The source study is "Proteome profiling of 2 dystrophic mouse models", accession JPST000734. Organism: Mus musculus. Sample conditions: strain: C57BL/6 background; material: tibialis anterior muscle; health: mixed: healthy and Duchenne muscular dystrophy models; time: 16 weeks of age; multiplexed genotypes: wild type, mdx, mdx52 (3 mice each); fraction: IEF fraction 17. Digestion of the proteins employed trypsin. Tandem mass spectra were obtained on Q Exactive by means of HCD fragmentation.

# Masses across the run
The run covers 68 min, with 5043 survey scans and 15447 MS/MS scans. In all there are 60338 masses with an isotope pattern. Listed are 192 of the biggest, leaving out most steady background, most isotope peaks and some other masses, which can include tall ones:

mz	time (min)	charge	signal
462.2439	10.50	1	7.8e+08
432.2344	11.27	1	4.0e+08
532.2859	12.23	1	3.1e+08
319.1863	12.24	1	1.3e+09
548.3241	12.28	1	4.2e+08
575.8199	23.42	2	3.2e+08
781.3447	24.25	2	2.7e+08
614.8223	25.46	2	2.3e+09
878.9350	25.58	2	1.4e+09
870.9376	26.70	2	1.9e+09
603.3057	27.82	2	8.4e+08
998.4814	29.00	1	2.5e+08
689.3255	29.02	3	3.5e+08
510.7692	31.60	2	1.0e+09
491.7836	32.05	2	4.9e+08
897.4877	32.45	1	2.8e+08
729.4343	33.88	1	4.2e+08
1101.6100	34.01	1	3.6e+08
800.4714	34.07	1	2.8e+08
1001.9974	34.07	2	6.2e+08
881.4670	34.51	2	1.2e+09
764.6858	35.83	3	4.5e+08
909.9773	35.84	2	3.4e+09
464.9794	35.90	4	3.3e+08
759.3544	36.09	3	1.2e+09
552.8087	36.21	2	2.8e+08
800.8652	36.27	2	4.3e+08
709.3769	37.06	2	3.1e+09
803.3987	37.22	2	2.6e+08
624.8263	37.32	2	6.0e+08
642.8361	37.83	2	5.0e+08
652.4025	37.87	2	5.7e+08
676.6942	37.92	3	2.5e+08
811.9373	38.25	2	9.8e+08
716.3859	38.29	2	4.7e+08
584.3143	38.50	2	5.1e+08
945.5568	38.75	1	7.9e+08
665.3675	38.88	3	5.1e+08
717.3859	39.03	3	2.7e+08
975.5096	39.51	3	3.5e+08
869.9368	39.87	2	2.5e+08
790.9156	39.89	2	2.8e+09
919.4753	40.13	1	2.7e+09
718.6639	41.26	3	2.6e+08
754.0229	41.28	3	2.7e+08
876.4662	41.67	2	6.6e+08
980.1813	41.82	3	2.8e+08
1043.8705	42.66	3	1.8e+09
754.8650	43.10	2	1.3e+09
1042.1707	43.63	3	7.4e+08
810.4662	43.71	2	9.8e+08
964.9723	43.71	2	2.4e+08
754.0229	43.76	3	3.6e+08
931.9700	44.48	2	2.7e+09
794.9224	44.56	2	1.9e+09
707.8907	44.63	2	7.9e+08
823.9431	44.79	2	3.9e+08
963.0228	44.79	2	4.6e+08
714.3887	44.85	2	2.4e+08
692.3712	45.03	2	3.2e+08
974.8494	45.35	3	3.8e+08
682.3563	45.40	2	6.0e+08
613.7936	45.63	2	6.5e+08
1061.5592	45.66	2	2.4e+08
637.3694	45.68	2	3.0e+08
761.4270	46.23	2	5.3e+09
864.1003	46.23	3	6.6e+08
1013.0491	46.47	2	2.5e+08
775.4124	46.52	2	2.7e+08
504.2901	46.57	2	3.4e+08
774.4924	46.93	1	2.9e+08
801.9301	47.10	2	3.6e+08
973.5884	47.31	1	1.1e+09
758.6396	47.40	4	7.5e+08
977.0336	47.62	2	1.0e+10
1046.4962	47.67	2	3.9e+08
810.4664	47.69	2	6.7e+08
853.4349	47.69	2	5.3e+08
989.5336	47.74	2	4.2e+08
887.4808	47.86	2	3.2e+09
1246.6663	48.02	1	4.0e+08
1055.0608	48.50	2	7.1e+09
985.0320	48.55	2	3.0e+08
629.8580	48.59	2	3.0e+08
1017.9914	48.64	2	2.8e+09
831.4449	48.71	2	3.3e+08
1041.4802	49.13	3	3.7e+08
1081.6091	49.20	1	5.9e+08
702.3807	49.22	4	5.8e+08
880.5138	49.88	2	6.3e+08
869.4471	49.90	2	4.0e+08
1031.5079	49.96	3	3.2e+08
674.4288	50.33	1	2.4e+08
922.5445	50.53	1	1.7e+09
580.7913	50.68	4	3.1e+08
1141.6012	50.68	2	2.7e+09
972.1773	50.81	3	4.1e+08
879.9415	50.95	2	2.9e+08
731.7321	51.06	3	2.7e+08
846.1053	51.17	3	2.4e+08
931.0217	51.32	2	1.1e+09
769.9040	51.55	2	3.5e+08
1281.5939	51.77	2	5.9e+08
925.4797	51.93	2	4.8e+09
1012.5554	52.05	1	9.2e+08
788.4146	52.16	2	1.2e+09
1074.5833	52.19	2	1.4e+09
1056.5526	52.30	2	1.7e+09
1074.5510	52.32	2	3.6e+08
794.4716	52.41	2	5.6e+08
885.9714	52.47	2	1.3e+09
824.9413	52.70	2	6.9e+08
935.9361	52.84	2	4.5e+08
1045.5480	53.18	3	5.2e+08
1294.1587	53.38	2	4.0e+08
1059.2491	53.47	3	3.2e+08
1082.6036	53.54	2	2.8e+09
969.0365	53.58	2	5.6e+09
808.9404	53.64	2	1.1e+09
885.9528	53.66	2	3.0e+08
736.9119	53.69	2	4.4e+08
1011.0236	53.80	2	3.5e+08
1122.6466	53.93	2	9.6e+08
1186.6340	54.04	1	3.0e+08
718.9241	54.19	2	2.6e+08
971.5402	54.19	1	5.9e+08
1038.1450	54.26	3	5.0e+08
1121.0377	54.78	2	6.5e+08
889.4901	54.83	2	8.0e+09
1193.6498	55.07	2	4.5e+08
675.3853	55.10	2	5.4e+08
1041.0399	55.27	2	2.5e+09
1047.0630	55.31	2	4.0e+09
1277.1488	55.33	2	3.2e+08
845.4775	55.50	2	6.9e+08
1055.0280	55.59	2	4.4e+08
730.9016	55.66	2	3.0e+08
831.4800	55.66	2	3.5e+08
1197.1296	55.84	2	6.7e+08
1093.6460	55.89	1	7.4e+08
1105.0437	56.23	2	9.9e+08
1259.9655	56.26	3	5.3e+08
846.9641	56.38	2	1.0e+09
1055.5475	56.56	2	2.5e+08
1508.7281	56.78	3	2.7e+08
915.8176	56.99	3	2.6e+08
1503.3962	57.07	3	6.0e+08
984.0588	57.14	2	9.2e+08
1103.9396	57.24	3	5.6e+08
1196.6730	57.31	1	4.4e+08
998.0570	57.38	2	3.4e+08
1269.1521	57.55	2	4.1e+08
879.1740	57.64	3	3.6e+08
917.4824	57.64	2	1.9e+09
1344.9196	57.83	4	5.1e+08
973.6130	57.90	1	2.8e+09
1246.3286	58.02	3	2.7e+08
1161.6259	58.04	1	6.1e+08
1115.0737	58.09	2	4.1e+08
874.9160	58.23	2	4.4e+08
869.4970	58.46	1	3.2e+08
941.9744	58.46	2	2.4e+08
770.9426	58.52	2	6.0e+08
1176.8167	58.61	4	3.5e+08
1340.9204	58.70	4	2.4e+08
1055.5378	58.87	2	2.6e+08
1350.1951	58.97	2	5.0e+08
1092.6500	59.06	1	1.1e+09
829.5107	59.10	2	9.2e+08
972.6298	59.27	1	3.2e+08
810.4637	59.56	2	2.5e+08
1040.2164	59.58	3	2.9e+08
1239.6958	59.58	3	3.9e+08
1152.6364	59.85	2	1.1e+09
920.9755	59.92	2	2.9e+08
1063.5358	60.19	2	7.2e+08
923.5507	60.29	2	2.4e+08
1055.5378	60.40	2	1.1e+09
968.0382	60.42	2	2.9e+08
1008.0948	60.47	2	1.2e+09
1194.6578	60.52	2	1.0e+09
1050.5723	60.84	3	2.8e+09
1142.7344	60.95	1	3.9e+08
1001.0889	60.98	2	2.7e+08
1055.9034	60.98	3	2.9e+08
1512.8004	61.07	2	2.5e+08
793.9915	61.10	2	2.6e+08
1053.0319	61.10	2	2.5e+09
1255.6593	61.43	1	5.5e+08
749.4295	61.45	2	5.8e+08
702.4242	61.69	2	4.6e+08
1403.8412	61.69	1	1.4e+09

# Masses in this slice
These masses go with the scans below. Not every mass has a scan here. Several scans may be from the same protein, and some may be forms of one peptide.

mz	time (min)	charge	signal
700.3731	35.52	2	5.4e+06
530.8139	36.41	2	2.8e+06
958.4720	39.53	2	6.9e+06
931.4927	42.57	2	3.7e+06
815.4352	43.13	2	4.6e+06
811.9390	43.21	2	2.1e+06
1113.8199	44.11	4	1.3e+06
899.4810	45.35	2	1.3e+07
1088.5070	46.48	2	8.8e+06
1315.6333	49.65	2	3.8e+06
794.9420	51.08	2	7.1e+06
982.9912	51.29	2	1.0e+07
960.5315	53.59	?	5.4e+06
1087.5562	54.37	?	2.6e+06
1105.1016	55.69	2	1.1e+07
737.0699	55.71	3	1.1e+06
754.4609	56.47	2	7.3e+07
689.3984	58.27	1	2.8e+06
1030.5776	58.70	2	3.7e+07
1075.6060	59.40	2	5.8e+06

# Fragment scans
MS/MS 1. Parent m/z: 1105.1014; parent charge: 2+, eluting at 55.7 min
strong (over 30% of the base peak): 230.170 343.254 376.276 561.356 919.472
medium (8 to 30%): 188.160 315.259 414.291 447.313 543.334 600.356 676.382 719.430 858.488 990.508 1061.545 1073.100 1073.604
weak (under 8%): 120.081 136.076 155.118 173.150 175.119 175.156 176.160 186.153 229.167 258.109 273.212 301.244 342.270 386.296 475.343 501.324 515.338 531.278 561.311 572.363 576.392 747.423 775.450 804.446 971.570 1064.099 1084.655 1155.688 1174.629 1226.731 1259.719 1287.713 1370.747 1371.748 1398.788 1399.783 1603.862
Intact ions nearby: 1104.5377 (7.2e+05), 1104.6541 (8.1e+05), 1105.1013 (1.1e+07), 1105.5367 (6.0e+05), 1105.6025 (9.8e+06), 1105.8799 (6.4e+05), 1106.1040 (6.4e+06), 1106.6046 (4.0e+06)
Top candidate: [+229.1629]-IAEGFGDAALIM[+15.9949]VDNAK[+229.1629]
Match probability: 99%
Peaks accounted for:
mz,ion
376.276,y1
447.313,y2
561.356,y3
676.382,y4
775.450,y5
343.254,b1
414.291,b2
543.334,b3
600.356,b4
747.423,b5
804.446,b6
919.472,b7
990.508,b8
1061.545,b9
1174.629,b10
1287.713,b11
858.488,y6-CH4SO
971.570,y7-CH4SO
1084.655,y8-CH4SO
1155.688,y9-CH4SO
1226.731,y10-CH4SO
1370.747,b12-CH4SO
315.259,a1
386.296,a2
515.338,a3
572.363,a4
719.430,a5
1259.719,a11
1073.100,parent-CH4SO^2
258.109,AEG internal
120.081,imm. F
230.170,tag ion
1073.604,parent-CH4SO^2+i
1371.748,b12-CH4SO+i

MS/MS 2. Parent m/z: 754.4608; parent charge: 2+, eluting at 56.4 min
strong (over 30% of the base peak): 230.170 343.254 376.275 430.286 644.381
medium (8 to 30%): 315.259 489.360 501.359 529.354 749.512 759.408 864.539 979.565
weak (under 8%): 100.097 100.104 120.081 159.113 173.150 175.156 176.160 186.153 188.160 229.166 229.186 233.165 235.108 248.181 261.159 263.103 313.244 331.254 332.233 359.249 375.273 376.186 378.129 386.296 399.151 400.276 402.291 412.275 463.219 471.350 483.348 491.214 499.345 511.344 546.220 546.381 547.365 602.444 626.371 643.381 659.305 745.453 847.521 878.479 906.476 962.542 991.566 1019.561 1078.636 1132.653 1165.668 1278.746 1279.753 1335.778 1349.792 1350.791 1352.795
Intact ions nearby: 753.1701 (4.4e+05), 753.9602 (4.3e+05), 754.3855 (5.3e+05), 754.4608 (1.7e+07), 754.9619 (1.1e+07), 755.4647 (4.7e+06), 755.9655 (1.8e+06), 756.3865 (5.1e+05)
Top candidate: [+229.1629]-ISVN[+0.9840]DFIIK[+229.1629]
Match probability: 99%
Peaks accounted for:
mz,ion
376.275,y1
489.360,y2
602.444,y3
749.512,y4
864.539,y5
979.565,y6
1078.636,y7
1165.668,y8
343.254,b1
430.286,b2
529.354,b3
644.381,b4
759.408,b5
906.476,b6
1019.561,b7
1132.653,b8
359.249,y1-NH3
471.350,y2-H2O
962.542,y6-NH3
412.275,b2-H2O
511.344,b3-H2O
626.371,b4-H2O
315.259,a1
402.291,a2
501.359,a3
878.479,a6
991.566,a7
745.453,parent-H2O^2
233.165,FI-CO internal
235.108,DF-CO internal
261.159,FI internal
263.103,DF internal
376.186,DFI internal
378.129,N[+0.9840]DF internal
491.214,N[+0.9840]DFI internal
120.081,imm. F
230.170,tag ion

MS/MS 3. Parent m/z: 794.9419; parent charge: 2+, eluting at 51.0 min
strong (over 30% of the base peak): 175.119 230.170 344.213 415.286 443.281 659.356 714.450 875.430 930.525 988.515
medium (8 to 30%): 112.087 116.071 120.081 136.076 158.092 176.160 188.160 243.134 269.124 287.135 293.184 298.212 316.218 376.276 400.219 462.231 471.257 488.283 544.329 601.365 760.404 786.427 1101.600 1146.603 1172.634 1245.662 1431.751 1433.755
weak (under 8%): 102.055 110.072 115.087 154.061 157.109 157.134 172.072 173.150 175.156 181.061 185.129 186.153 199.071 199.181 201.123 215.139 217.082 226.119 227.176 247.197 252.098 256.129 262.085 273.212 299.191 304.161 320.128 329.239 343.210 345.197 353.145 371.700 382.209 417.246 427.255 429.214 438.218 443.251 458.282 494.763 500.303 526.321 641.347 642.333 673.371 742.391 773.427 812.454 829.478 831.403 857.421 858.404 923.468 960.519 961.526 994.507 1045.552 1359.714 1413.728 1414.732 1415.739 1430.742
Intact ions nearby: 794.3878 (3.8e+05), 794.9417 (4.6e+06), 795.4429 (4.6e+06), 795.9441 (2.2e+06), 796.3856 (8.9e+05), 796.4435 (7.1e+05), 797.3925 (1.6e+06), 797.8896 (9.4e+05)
Top candidate: [+229.1629]-NVTDTDILALER
Match probability: 99%
Peaks accounted for:
mz,ion
175.119,y1
304.161,y2
417.246,y3
488.283,y4
601.365,y5
714.450,y6
829.478,y7
930.525,y8
1045.552,y9
1146.603,y10
1245.662,y11
344.213,b1
443.281,b2
544.329,b3
659.356,b4
760.404,b5
875.430,b6
988.515,b7
1101.600,b8
1172.634,b9
157.109,y1-H2O
158.092,y1-NH3
287.135,y2-NH3
400.219,y3-NH3
471.257,y4-NH3
812.454,y7-NH3
526.321,b3-H2O
641.347,b4-H2O
642.333,b4-NH3
742.391,b5-H2O
857.421,b6-H2O
858.404,b6-NH3
316.218,a1
415.286,a2
960.519,a7
786.427,parent-NH3^2
157.134,LA-CO internal
185.129,LA internal
199.071,TD-H2O internal
199.181,IL-CO internal
201.123,VT internal
215.139,LE-CO internal
217.082,TD internal
227.176,IL internal
243.134,LE internal
298.212,ILA internal
427.255,LALE internal
443.251,TDIL internal
102.055,imm. E
112.087,imm. R-NH3
230.170,tag ion
961.526,a7+i

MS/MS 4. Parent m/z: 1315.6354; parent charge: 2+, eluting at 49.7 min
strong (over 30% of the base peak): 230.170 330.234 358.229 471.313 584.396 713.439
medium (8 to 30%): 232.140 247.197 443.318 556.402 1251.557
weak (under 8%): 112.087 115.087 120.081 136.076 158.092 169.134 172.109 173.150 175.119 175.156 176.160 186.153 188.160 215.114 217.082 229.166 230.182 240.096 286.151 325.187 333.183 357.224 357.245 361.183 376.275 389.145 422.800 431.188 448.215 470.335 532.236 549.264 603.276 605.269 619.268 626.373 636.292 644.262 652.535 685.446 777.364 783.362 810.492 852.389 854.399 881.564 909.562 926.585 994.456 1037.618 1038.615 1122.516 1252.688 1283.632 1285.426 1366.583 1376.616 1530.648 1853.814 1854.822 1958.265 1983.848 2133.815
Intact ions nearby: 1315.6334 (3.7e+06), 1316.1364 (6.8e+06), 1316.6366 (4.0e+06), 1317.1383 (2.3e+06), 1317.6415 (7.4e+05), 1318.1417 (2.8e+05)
Top candidate: [+229.1629]-QLIEPVQYDEQGM[+15.9949]AFSTSEGR
Match probability: 99%
Peaks accounted for:
mz,ion
175.119,y1
232.140,y2
361.183,y3
448.215,y4
549.264,y5
636.292,y6
783.362,y7
854.399,y8
358.229,b1
471.313,b2
584.396,b3
713.439,b4
810.492,b5
909.562,b6
1037.618,b7
158.092,y1-NH3
215.114,y2-NH3
431.188,y4-NH3
532.236,y5-NH3
619.268,y6-NH3
994.456,y10-CH4SO
1122.516,y11-CH4SO
1251.557,y12-CH4SO
1366.583,y13-CH4SO
330.234,a1
443.318,a2
556.402,a3
685.446,a4
881.564,a6
1283.632,parent-CH4SO^2
217.082,SE internal
325.187,PVQ internal
603.276,PVQYD internal
112.087,imm. R-NH3
120.081,imm. F
136.076,imm. Y
230.170,tag ion
1038.615,b7+i

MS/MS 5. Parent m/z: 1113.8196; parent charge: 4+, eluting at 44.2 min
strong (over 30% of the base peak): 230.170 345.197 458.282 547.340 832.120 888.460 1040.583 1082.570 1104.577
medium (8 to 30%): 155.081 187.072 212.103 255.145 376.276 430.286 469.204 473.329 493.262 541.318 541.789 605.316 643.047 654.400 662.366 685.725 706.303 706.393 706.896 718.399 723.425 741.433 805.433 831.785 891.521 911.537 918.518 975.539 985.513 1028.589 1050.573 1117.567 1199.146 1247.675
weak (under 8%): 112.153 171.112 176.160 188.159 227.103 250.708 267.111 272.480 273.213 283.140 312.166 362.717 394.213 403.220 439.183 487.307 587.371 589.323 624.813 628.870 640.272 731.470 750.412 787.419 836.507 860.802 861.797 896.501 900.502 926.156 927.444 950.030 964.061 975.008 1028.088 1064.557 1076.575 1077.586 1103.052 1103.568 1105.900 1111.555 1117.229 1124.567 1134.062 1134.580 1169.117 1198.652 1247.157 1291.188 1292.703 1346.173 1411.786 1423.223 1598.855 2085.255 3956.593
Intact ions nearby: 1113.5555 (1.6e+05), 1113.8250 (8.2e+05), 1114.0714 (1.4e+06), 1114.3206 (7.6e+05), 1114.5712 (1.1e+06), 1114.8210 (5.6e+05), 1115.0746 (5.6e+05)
Top candidate: [+229.1629]-DIM[+15.9949]LSLGEPGGAGENGESPPEDEK[+229.1629]K[+229.1629]EPPPEDGNK[+229.1629]
Match probability: 99%
Peaks accounted for:
mz,ion
376.276,y1
547.340,y3
662.366,y4
888.460,y6
985.513,y7
493.262,y7^2
1082.570,y8
541.789,y8^2
1028.088,y12^2
685.725,y12^3
1198.652,y15^2
831.785,y16^3
860.802,y17^3
345.197,b1
458.282,b2
605.316,b3
718.399,b4
805.433,b5
918.518,b6
975.539,b7
1104.577,b8
1064.557,y8-H2O
541.318,b3-CH4SO
654.400,b4-CH4SO
741.433,b5-CH4SO
787.419,b5-H2O
900.502,b6-H2O
911.537,b7-CH4SO
1040.583,b8-CH4SO
430.286,a2
155.081,PG internal
171.112,LG internal
187.072,GE internal
212.103,PGG internal
227.103,EP internal
283.140,PGGA internal
439.183,PPED internal
469.204,PGGAGE internal
487.307,EK[+229.1629] internal
230.170,tag ion
832.120,y16^3+i
1028.589,y12^2+i

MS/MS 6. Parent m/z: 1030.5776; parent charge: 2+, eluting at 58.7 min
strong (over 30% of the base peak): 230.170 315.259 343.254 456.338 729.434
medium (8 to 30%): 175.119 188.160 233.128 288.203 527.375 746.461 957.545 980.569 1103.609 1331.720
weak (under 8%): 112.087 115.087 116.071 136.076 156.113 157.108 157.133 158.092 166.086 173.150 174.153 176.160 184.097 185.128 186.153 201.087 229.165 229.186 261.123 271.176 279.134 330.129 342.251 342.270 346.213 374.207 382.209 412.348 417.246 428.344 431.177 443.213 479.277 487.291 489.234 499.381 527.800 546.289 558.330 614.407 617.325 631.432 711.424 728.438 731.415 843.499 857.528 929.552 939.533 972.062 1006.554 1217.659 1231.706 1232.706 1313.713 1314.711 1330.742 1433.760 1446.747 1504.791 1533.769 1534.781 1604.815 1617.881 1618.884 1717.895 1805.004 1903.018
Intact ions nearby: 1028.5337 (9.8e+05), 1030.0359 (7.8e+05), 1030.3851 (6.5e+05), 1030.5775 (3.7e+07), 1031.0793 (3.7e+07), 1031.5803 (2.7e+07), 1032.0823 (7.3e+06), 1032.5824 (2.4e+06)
Top candidate: [+229.1629]-ILASDK[+100.0160]PYILAEELR
Match probability: 90%
Peaks accounted for:
mz,ion
175.119,y1
288.203,y2
417.246,y3
546.289,y4
617.325,y5
843.499,y7
1006.554,y8
1103.609,y9
1331.720,y10
1446.747,y11
1533.769,y12
1604.815,y13
1717.895,y14
343.254,b1
456.338,b2
527.375,b3
614.407,b4
729.434,b5
957.545,b6
527.800,b7^2
1217.659,b8
1330.742,b9
157.108,y1-H2O
158.092,y1-NH3
271.176,y2-NH3
711.424,b5-H2O
939.533,b6-H2O
1313.713,b9-NH3
315.259,a1
428.344,a2
499.381,a3
929.552,a6
157.133,LA-CO internal
185.128,LA internal
201.087,AE internal
233.128,PY-CO internal
261.123,PY internal
330.129,AEE internal
374.207,PYI internal
431.177,SDK[+100.0160] internal
443.213,LAEE internal
487.291,PYIL internal
489.234,K[+100.0160]PY internal
558.330,PYILA internal
112.087,imm. R-NH3
136.076,imm. Y
230.170,tag ion
1314.711,b9-NH3+i
1534.781,y12+i

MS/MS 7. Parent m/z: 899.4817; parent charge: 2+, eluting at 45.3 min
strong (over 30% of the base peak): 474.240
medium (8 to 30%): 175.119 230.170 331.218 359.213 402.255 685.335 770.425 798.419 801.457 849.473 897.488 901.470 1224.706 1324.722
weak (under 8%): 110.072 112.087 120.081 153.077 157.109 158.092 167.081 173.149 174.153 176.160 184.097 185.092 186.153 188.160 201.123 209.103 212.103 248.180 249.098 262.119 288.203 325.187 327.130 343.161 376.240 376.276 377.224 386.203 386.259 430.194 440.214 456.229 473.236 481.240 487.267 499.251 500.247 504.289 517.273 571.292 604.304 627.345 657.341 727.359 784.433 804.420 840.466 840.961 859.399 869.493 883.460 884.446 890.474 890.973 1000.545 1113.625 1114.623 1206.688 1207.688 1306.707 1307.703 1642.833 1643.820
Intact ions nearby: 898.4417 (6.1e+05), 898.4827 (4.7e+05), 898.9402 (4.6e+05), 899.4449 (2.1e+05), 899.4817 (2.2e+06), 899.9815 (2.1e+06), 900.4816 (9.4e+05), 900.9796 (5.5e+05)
Top candidate: [+229.1629]-EDPNLVPSISNK[+100.0160]R
Match probability: 90%
Peaks accounted for:
mz,ion
175.119,y1
517.273,y3
604.304,y4
804.420,y6
901.470,y7
1000.545,y8
1113.625,y9
1324.722,y11
359.213,b1
474.240,b2
571.292,b3
685.335,b4
798.419,b5
897.488,b6
157.109,y1-H2O
158.092,y1-NH3
386.203,y2-NH3
500.247,y3-NH3
883.460,y7-H2O
884.446,y7-NH3
1306.707,y11-H2O
1307.703,y11-NH3
456.229,b2-H2O
331.218,a1
657.341,a4
770.425,a5
869.493,a6
890.474,parent-H2O^2
890.973,parent-NH3^2
167.081,PS-H2O internal
185.092,PS internal
201.123,SI internal
212.103,PN internal
325.187,PNL internal
327.130,DPN internal
343.161,NK[+100.0160] internal
430.194,SNK[+100.0160] internal
440.214,DPNL internal
499.251,PSISN internal
727.359,PSISNK[+100.0160] internal
112.087,imm. R-NH3
230.170,tag ion
1114.623,y9+i

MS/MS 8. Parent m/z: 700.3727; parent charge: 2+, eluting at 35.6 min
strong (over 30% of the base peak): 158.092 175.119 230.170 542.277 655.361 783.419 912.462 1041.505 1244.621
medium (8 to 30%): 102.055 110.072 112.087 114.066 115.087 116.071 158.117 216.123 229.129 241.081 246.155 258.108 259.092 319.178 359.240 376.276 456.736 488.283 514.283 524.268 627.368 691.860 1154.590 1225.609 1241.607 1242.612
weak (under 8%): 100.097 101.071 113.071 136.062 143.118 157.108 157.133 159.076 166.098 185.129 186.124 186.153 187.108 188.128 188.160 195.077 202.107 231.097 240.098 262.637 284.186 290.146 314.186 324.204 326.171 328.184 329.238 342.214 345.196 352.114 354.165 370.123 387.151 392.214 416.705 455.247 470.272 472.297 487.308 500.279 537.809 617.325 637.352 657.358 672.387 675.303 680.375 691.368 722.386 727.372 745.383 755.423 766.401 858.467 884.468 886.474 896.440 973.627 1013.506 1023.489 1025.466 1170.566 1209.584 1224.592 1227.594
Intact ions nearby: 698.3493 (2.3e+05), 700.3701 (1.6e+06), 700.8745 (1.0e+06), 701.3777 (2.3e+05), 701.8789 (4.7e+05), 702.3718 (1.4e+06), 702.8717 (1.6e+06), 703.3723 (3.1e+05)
Top candidate: [+229.1629]-D[-18.0106]QSLQEELAR
Match probability: 65%
Not ruled out: [+229.1629]-DQS[-18.0106]LQEELAR (prob. 20%)
Peaks accounted for (first sequence):
mz,ion
175.119,y1
246.155,y2
359.240,y3
488.283,y4
617.325,y5
745.383,y6
858.467,y7
455.247,b2
542.277,b3
655.361,b4
783.419,b5
912.462,b6
1041.505,b7
1154.590,b8
157.108,y1-H2O
158.092,y1-NH3
229.129,y2-NH3
342.214,y3-NH3
470.272,y4-H2O
727.372,y6-H2O
524.268,b3-H2O
637.352,b4-H2O
1023.489,b7-H2O
514.283,a3
627.368,a4
755.423,a5
884.468,a6
1013.506,a7
691.368,parent-H2O^2
691.860,parent-NH3^2
157.133,LA-CO internal
185.129,LA internal
231.097,EE-CO internal
240.098,QE-H2O internal
241.081,EE-H2O internal
258.108,QE internal
259.092,EE internal
387.151,QEE internal
101.071,imm. Q
102.055,imm. E
112.087,imm. R-NH3
230.170,tag ion

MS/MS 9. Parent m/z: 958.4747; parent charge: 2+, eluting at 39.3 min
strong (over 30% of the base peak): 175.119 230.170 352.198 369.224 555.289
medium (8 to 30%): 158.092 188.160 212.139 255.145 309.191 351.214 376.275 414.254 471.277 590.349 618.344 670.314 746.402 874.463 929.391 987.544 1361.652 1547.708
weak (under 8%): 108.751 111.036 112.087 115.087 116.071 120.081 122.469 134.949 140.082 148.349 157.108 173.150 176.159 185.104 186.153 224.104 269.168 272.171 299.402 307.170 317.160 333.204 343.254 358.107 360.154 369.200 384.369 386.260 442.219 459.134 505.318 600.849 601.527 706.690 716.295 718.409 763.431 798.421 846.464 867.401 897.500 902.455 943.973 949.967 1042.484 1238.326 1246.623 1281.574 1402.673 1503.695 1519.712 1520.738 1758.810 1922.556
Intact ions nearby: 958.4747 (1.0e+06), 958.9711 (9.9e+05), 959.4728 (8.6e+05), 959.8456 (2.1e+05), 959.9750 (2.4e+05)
Top candidate: [+229.1629]-PSGFQQIGSDDGEPPR
Match probability: 99%
Peaks accounted for:
mz,ion
175.119,y1
272.171,y2
369.224,y3
555.289,y5
670.314,y6
929.391,y9
1042.484,y10
414.254,b2
471.277,b3
618.344,b4
746.402,b5
874.463,b6
987.544,b7
1246.623,b10
1361.652,b11
1547.708,b13
157.108,y1-H2O
158.092,y1-NH3
255.145,y2-NH3
351.214,y3-H2O
352.198,y3-NH3
1281.574,y12-NH3
386.260,a2
590.349,a4
718.409,a5
846.464,a6
1519.712,a13
112.087,imm. R-NH3
120.081,imm. F
230.170,tag ion

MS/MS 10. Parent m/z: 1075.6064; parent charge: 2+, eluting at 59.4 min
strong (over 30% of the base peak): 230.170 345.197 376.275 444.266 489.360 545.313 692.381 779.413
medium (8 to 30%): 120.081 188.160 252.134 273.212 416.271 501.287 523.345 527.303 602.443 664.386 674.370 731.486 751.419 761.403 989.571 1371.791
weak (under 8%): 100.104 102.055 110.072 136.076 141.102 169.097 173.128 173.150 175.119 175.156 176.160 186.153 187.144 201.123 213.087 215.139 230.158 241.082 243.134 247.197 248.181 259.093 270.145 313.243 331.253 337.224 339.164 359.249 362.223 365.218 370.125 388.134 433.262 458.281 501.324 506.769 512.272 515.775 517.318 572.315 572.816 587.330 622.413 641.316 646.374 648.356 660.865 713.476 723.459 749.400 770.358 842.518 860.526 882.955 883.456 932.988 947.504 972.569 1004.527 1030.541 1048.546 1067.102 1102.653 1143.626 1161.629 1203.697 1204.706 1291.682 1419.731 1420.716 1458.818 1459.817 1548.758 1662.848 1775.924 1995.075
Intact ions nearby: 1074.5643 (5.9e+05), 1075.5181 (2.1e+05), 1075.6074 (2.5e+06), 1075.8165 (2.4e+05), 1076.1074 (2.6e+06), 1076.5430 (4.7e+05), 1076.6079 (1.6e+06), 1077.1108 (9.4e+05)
Top candidate: [+229.1629]-DVTFSPATIEEELIK[+229.1629]
Match probability: 99%
Peaks accounted for:
mz,ion
376.275,y1
489.360,y2
602.443,y3
731.486,y4
860.526,y5
989.571,y6
1102.653,y7
1203.697,y8
1371.791,y10
1458.818,y11
345.197,b1
444.266,b2
545.313,b3
692.381,b4
779.413,b5
947.504,b7
1048.546,b8
1161.629,b9
1419.731,b11
1548.758,b12
359.249,y1-NH3
713.476,y4-H2O
842.518,y5-H2O
527.303,b3-H2O
674.370,b4-H2O
761.403,b5-H2O
1030.541,b8-H2O
1143.626,b9-H2O
416.271,a2
517.318,a3
664.386,a4
751.419,a5
141.102,PA-CO internal
169.097,PA internal
173.128,VT-CO internal
187.144,TI-CO internal
201.123,VT internal
215.139,TI internal
241.082,EE-H2O internal
243.134,IE internal
252.134,PAT-H2O internal
259.093,EE internal
270.145,PAT internal
370.125,EEE-H2O internal
388.134,EEE internal
512.272,PATIE internal
641.316,PATIEE internal
102.055,imm. E
120.081,imm. F
230.170,tag ion
1204.706,y8+i
1459.817,y11+i

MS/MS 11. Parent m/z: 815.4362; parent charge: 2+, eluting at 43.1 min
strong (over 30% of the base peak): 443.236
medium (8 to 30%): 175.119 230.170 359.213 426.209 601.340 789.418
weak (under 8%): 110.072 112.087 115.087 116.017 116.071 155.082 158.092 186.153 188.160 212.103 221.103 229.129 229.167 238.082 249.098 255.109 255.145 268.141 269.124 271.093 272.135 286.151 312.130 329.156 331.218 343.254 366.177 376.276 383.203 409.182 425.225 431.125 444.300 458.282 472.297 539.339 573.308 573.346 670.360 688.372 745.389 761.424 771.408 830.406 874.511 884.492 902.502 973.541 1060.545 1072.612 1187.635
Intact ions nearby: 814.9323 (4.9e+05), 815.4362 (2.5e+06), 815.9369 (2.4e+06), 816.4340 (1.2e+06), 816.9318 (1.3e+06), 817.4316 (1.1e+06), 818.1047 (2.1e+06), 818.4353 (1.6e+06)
Top candidate: [+229.1629]-ELESTIAVDPGNR
Match probability: 99%
Peaks accounted for:
mz,ion
175.119,y1
443.236,y4
359.213,b1
472.297,b2
601.340,b3
688.372,b4
789.418,b5
902.502,b6
973.541,b7
1072.612,b8
1187.635,b9
158.092,y1-NH3
272.135,y2-NH3
329.156,y3-NH3
425.225,y4-H2O
426.209,y4-NH3
670.360,b4-H2O
771.408,b5-H2O
884.492,b6-H2O
331.218,a1
444.300,a2
573.346,a3
761.424,a5
874.511,a6
155.082,PG internal
269.124,PGN internal
112.087,imm. R-NH3
230.170,tag ion

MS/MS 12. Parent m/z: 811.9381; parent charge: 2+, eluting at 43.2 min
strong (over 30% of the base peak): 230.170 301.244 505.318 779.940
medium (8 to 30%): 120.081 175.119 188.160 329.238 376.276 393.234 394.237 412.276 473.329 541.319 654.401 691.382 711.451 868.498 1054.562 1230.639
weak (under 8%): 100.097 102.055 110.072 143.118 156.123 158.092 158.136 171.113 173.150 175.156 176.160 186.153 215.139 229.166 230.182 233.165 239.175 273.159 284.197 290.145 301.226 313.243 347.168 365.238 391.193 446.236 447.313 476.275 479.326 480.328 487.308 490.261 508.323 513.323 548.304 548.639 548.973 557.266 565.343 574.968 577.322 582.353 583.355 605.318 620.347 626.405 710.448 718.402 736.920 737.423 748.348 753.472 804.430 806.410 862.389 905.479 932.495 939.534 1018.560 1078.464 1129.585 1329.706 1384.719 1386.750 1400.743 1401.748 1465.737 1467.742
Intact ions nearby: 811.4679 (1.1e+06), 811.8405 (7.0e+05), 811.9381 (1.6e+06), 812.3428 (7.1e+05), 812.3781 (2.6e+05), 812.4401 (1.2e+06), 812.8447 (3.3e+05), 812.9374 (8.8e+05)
Top candidate: [+229.1629]-VM[+15.9949]EIVDADEK[+229.1629]
Match probability: 99%
Peaks accounted for:
mz,ion
376.276,y1
505.318,y2
620.347,y3
691.382,y4
806.410,y5
905.479,y6
1018.560,y7
329.238,b1
476.275,b2
605.318,b3
718.402,b4
932.495,b6
487.308,y2-H2O
1129.585,y8-H2O
1230.639,y9-CH4SO
412.276,b2-CH4SO
541.319,b3-CH4SO
654.401,b4-CH4SO
753.472,b5-CH4SO
868.498,b6-CH4SO
939.534,b7-CH4SO
1054.562,b8-CH4SO
301.244,a1
577.322,a3
779.940,parent-CH4SO^2
102.055,imm. E
230.170,tag ion

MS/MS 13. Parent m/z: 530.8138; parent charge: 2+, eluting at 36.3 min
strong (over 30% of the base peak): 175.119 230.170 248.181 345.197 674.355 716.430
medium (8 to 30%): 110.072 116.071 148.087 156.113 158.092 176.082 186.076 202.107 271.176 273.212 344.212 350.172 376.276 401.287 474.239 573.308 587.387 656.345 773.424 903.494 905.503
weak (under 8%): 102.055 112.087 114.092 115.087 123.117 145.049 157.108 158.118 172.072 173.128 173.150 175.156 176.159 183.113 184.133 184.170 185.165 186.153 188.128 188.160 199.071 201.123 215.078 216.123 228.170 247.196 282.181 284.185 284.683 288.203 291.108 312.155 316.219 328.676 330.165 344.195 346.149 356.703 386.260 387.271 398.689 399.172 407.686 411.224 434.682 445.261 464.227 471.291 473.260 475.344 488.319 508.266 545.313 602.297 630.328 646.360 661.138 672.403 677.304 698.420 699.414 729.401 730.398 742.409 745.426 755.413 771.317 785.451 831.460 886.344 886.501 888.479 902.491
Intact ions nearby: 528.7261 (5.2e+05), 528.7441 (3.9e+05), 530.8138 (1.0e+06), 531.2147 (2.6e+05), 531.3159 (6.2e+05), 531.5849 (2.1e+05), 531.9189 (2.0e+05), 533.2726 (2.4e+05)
Top candidate: [+229.1629]-N[+0.9840]EVTVLR
Match probability: 99%
Peaks accounted for:
mz,ion
175.119,y1
288.203,y2
387.271,y3
488.319,y4
587.387,y5
716.430,y6
345.197,b1
474.239,b2
573.308,b3
674.355,b4
773.424,b5
886.501,b6
157.108,y1-H2O
158.092,y1-NH3
271.176,y2-NH3
471.291,y4-NH3
698.420,y6-H2O
656.345,b4-H2O
755.413,b5-H2O
545.313,a3
646.360,a4
745.426,a5
173.128,VT-CO internal
183.113,VT-H2O internal
201.123,VT internal
312.155,EVT-H2O internal
330.165,EVT internal
102.055,imm. E
112.087,imm. R-NH3
230.170,tag ion

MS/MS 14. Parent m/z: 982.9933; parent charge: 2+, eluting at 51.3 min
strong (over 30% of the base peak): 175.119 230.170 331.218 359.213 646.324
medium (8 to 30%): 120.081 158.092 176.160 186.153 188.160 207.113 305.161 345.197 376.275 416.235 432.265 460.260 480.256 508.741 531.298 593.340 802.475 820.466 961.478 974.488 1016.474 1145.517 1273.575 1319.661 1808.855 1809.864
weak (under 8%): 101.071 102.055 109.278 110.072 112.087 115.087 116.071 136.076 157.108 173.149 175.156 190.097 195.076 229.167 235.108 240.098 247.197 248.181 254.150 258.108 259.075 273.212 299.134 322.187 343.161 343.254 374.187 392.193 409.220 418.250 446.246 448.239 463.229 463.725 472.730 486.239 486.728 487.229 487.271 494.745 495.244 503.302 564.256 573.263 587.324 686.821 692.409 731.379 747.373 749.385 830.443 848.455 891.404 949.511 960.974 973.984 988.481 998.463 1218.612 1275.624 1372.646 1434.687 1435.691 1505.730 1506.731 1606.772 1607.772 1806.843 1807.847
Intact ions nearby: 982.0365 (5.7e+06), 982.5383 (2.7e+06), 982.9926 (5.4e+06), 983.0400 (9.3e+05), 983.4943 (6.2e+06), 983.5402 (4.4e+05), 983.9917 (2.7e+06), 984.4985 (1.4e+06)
Top candidate: [+229.1629]-ETADTD[-18.0106]TAEQVIASFR
Match probability: 75%
Not ruled out: [+229.1629]-ETADTDT[-18.0106]AEQVIASFR (prob. 10%)
Peaks accounted for (first sequence):
mz,ion
175.119,y1
322.187,y2
409.220,y3
480.256,y4
593.340,y5
692.409,y6
820.466,y7
949.511,y8
1218.612,y11
1319.661,y12
1434.687,y13
1505.730,y14
1606.772,y15
359.213,b1
460.260,b2
531.298,b3
646.324,b4
747.373,b5
1016.474,b8
1145.517,b9
1273.575,b10
1372.646,b11
157.108,y1-H2O
158.092,y1-NH3
305.161,y2-NH3
392.193,y3-NH3
463.229,y4-NH3
998.463,b8-H2O
331.218,a1
432.265,a2
503.302,a3
988.481,a8
973.984,parent-H2O^2
974.488,parent-NH3^2
207.113,SF-CO internal
235.108,SF internal
240.098,EQ-H2O internal
258.108,EQ internal
101.071,imm. Q
102.055,imm. E
112.087,imm. R-NH3
120.081,imm. F
230.170,tag ion
1435.691,y13+i
1506.731,y14+i
1607.772,y15+i

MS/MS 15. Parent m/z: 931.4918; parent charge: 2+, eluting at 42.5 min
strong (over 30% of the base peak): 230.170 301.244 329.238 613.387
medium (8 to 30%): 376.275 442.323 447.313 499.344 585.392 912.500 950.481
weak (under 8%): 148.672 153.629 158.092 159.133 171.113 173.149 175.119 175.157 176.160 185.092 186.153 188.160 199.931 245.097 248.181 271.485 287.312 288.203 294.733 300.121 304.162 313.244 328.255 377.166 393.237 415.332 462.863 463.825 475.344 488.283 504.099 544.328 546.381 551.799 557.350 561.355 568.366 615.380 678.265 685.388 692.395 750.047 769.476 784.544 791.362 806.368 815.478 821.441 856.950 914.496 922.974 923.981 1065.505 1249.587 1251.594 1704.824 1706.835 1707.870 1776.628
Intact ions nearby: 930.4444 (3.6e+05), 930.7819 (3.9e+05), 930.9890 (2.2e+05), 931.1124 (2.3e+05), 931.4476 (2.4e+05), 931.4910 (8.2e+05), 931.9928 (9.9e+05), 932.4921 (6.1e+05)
Top candidate: [+229.1629]-VLGNPSN[+0.9840]EEMNAK[+229.1629]
Match probability: 99%
Peaks accounted for:
mz,ion
376.275,y1
447.313,y2
561.355,y3
692.395,y4
821.441,y5
950.481,y6
1065.505,y7
1249.587,y9
329.238,b1
442.323,b2
499.344,b3
613.387,b4
912.500,b7
544.328,y3-NH3
301.244,a1
585.392,a4
922.974,parent-NH3^2
171.113,LG internal
185.092,PS internal
300.121,PSN[+0.9840] internal
230.170,tag ion

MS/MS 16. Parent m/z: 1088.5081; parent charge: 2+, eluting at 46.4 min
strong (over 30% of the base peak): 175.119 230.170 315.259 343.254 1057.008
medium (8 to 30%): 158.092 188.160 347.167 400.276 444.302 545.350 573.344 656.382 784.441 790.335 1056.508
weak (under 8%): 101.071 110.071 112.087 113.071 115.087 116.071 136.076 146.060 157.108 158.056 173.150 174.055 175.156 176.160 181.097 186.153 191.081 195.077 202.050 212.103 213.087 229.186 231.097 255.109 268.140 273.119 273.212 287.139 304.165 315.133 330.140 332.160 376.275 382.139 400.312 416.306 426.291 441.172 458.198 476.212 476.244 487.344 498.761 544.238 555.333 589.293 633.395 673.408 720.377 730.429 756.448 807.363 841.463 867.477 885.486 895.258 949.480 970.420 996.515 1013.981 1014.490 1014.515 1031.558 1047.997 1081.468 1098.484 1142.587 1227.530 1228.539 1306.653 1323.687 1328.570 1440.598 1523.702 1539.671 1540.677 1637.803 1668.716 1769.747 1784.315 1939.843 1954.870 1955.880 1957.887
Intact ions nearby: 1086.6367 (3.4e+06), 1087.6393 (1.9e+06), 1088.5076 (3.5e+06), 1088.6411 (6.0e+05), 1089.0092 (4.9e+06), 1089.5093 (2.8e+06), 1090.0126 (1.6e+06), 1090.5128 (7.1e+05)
Top candidate: [+229.1629]-LTEM[+15.9949]QTEQYW[+31.9898]IEGDR
Match probability: 90%
Peaks accounted for:
mz,ion
175.119,y1
347.167,y3
476.212,y4
589.293,y5
807.363,y6
970.420,y7
1098.484,y8
1227.530,y9
1328.570,y10
343.254,b1
444.302,b2
573.344,b3
720.377,b4
949.480,b6
157.108,y1-H2O
158.092,y1-NH3
273.119,y2-NH3
330.140,y3-NH3
458.198,y4-H2O
790.335,y6-NH3
1539.671,y12-CH4SO
1668.716,y13-CH4SO
426.291,b2-H2O
555.333,b3-H2O
656.382,b4-CH4SO
784.441,b5-CH4SO
885.486,b6-CH4SO
1142.587,b8-CH4SO
315.259,a1
416.306,a2
545.350,a3
1056.508,parent-CH4SO^2
213.087,TE-H2O internal
231.097,TE internal
304.165,W[+31.9898]I-CO internal
332.160,W[+31.9898]I internal
382.139,YW[+31.9898] internal
101.071,imm. Q
112.087,imm. R-NH3
136.076,imm. Y
230.170,tag ion
1057.008,parent-CH4SO^2+i
1540.677,y12-CH4SO+i

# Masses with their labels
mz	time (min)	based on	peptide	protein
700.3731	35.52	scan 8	[+229.1629]-D[-18.0106]QSLQEELAR (site uncertain)	Actn2
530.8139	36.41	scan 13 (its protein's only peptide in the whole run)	[+229.1629]-N[+0.9840]EVTVLR	Clip1 (rests on one peptide)
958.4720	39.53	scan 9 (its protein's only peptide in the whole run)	[+229.1629]-PSGFQQIGSDDGEPPR	Slc2a4 (rests on one peptide)
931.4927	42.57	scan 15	[+229.1629]-VLGNPSN[+0.9840]EEMNAK[+229.1629]	Myl1
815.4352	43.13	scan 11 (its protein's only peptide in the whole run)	[+229.1629]-ELESTIAVDPGNR	Dglucy (rests on one peptide)
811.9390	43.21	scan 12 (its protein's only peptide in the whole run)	[+229.1629]-VM[+15.9949]EIVDADEK[+229.1629]	Supt16h (rests on one peptide)
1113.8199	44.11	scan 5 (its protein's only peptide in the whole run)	[+229.1629]-DIM[+15.9949]LSLGEPGGAGENGESPPEDEK[+229.1629]K[+229.1629]EPPPEDGNK[+229.1629]	Scn4a (rests on one peptide)
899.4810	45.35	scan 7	[+229.1629]-EDPNLVPSISNK[+100.0160]R	Cox5b
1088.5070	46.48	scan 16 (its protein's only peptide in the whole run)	[+229.1629]-LTEM[+15.9949]QTEQYW[+31.9898]IEGDR	Afg1l (rests on one peptide)
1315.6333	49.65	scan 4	[+229.1629]-QLIEPVQYDEQGM[+15.9949]AFSTSEGR	Mrps9
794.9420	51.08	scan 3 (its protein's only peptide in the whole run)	[+229.1629]-NVTDTDILALER	Gpr89 (rests on one peptide)
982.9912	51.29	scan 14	[+229.1629]-ETADTD[-18.0106]TAEQVIASFR (site uncertain)	Actn2
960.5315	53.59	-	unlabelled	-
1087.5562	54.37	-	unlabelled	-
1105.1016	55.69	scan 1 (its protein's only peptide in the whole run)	[+229.1629]-IAEGFGDAALIM[+15.9949]VDNAK[+229.1629]	Emc8 (rests on one peptide)
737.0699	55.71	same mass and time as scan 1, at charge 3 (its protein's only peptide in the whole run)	[+229.1629]-IAEGFGDAALIM[+15.9949]VDNAK[+229.1629]	Emc8 (rests on one peptide)
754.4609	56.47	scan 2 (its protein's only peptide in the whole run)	[+229.1629]-ISVN[+0.9840]DFIIK[+229.1629]	Dlat (rests on one peptide)
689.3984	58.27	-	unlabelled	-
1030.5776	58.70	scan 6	[+229.1629]-ILASDK[+100.0160]PYILAEELR	Actn2
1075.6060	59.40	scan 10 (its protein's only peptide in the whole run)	[+229.1629]-DVTFSPATIEEELIK[+229.1629]	Manf (rests on one peptide)

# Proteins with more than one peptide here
- Scans 6, 8 and 14: 3 peptides of Alpha-actinin-2 (Actn2, Q9JI91). These scans cover residues 622-631 and 821-851 of its 894 residues.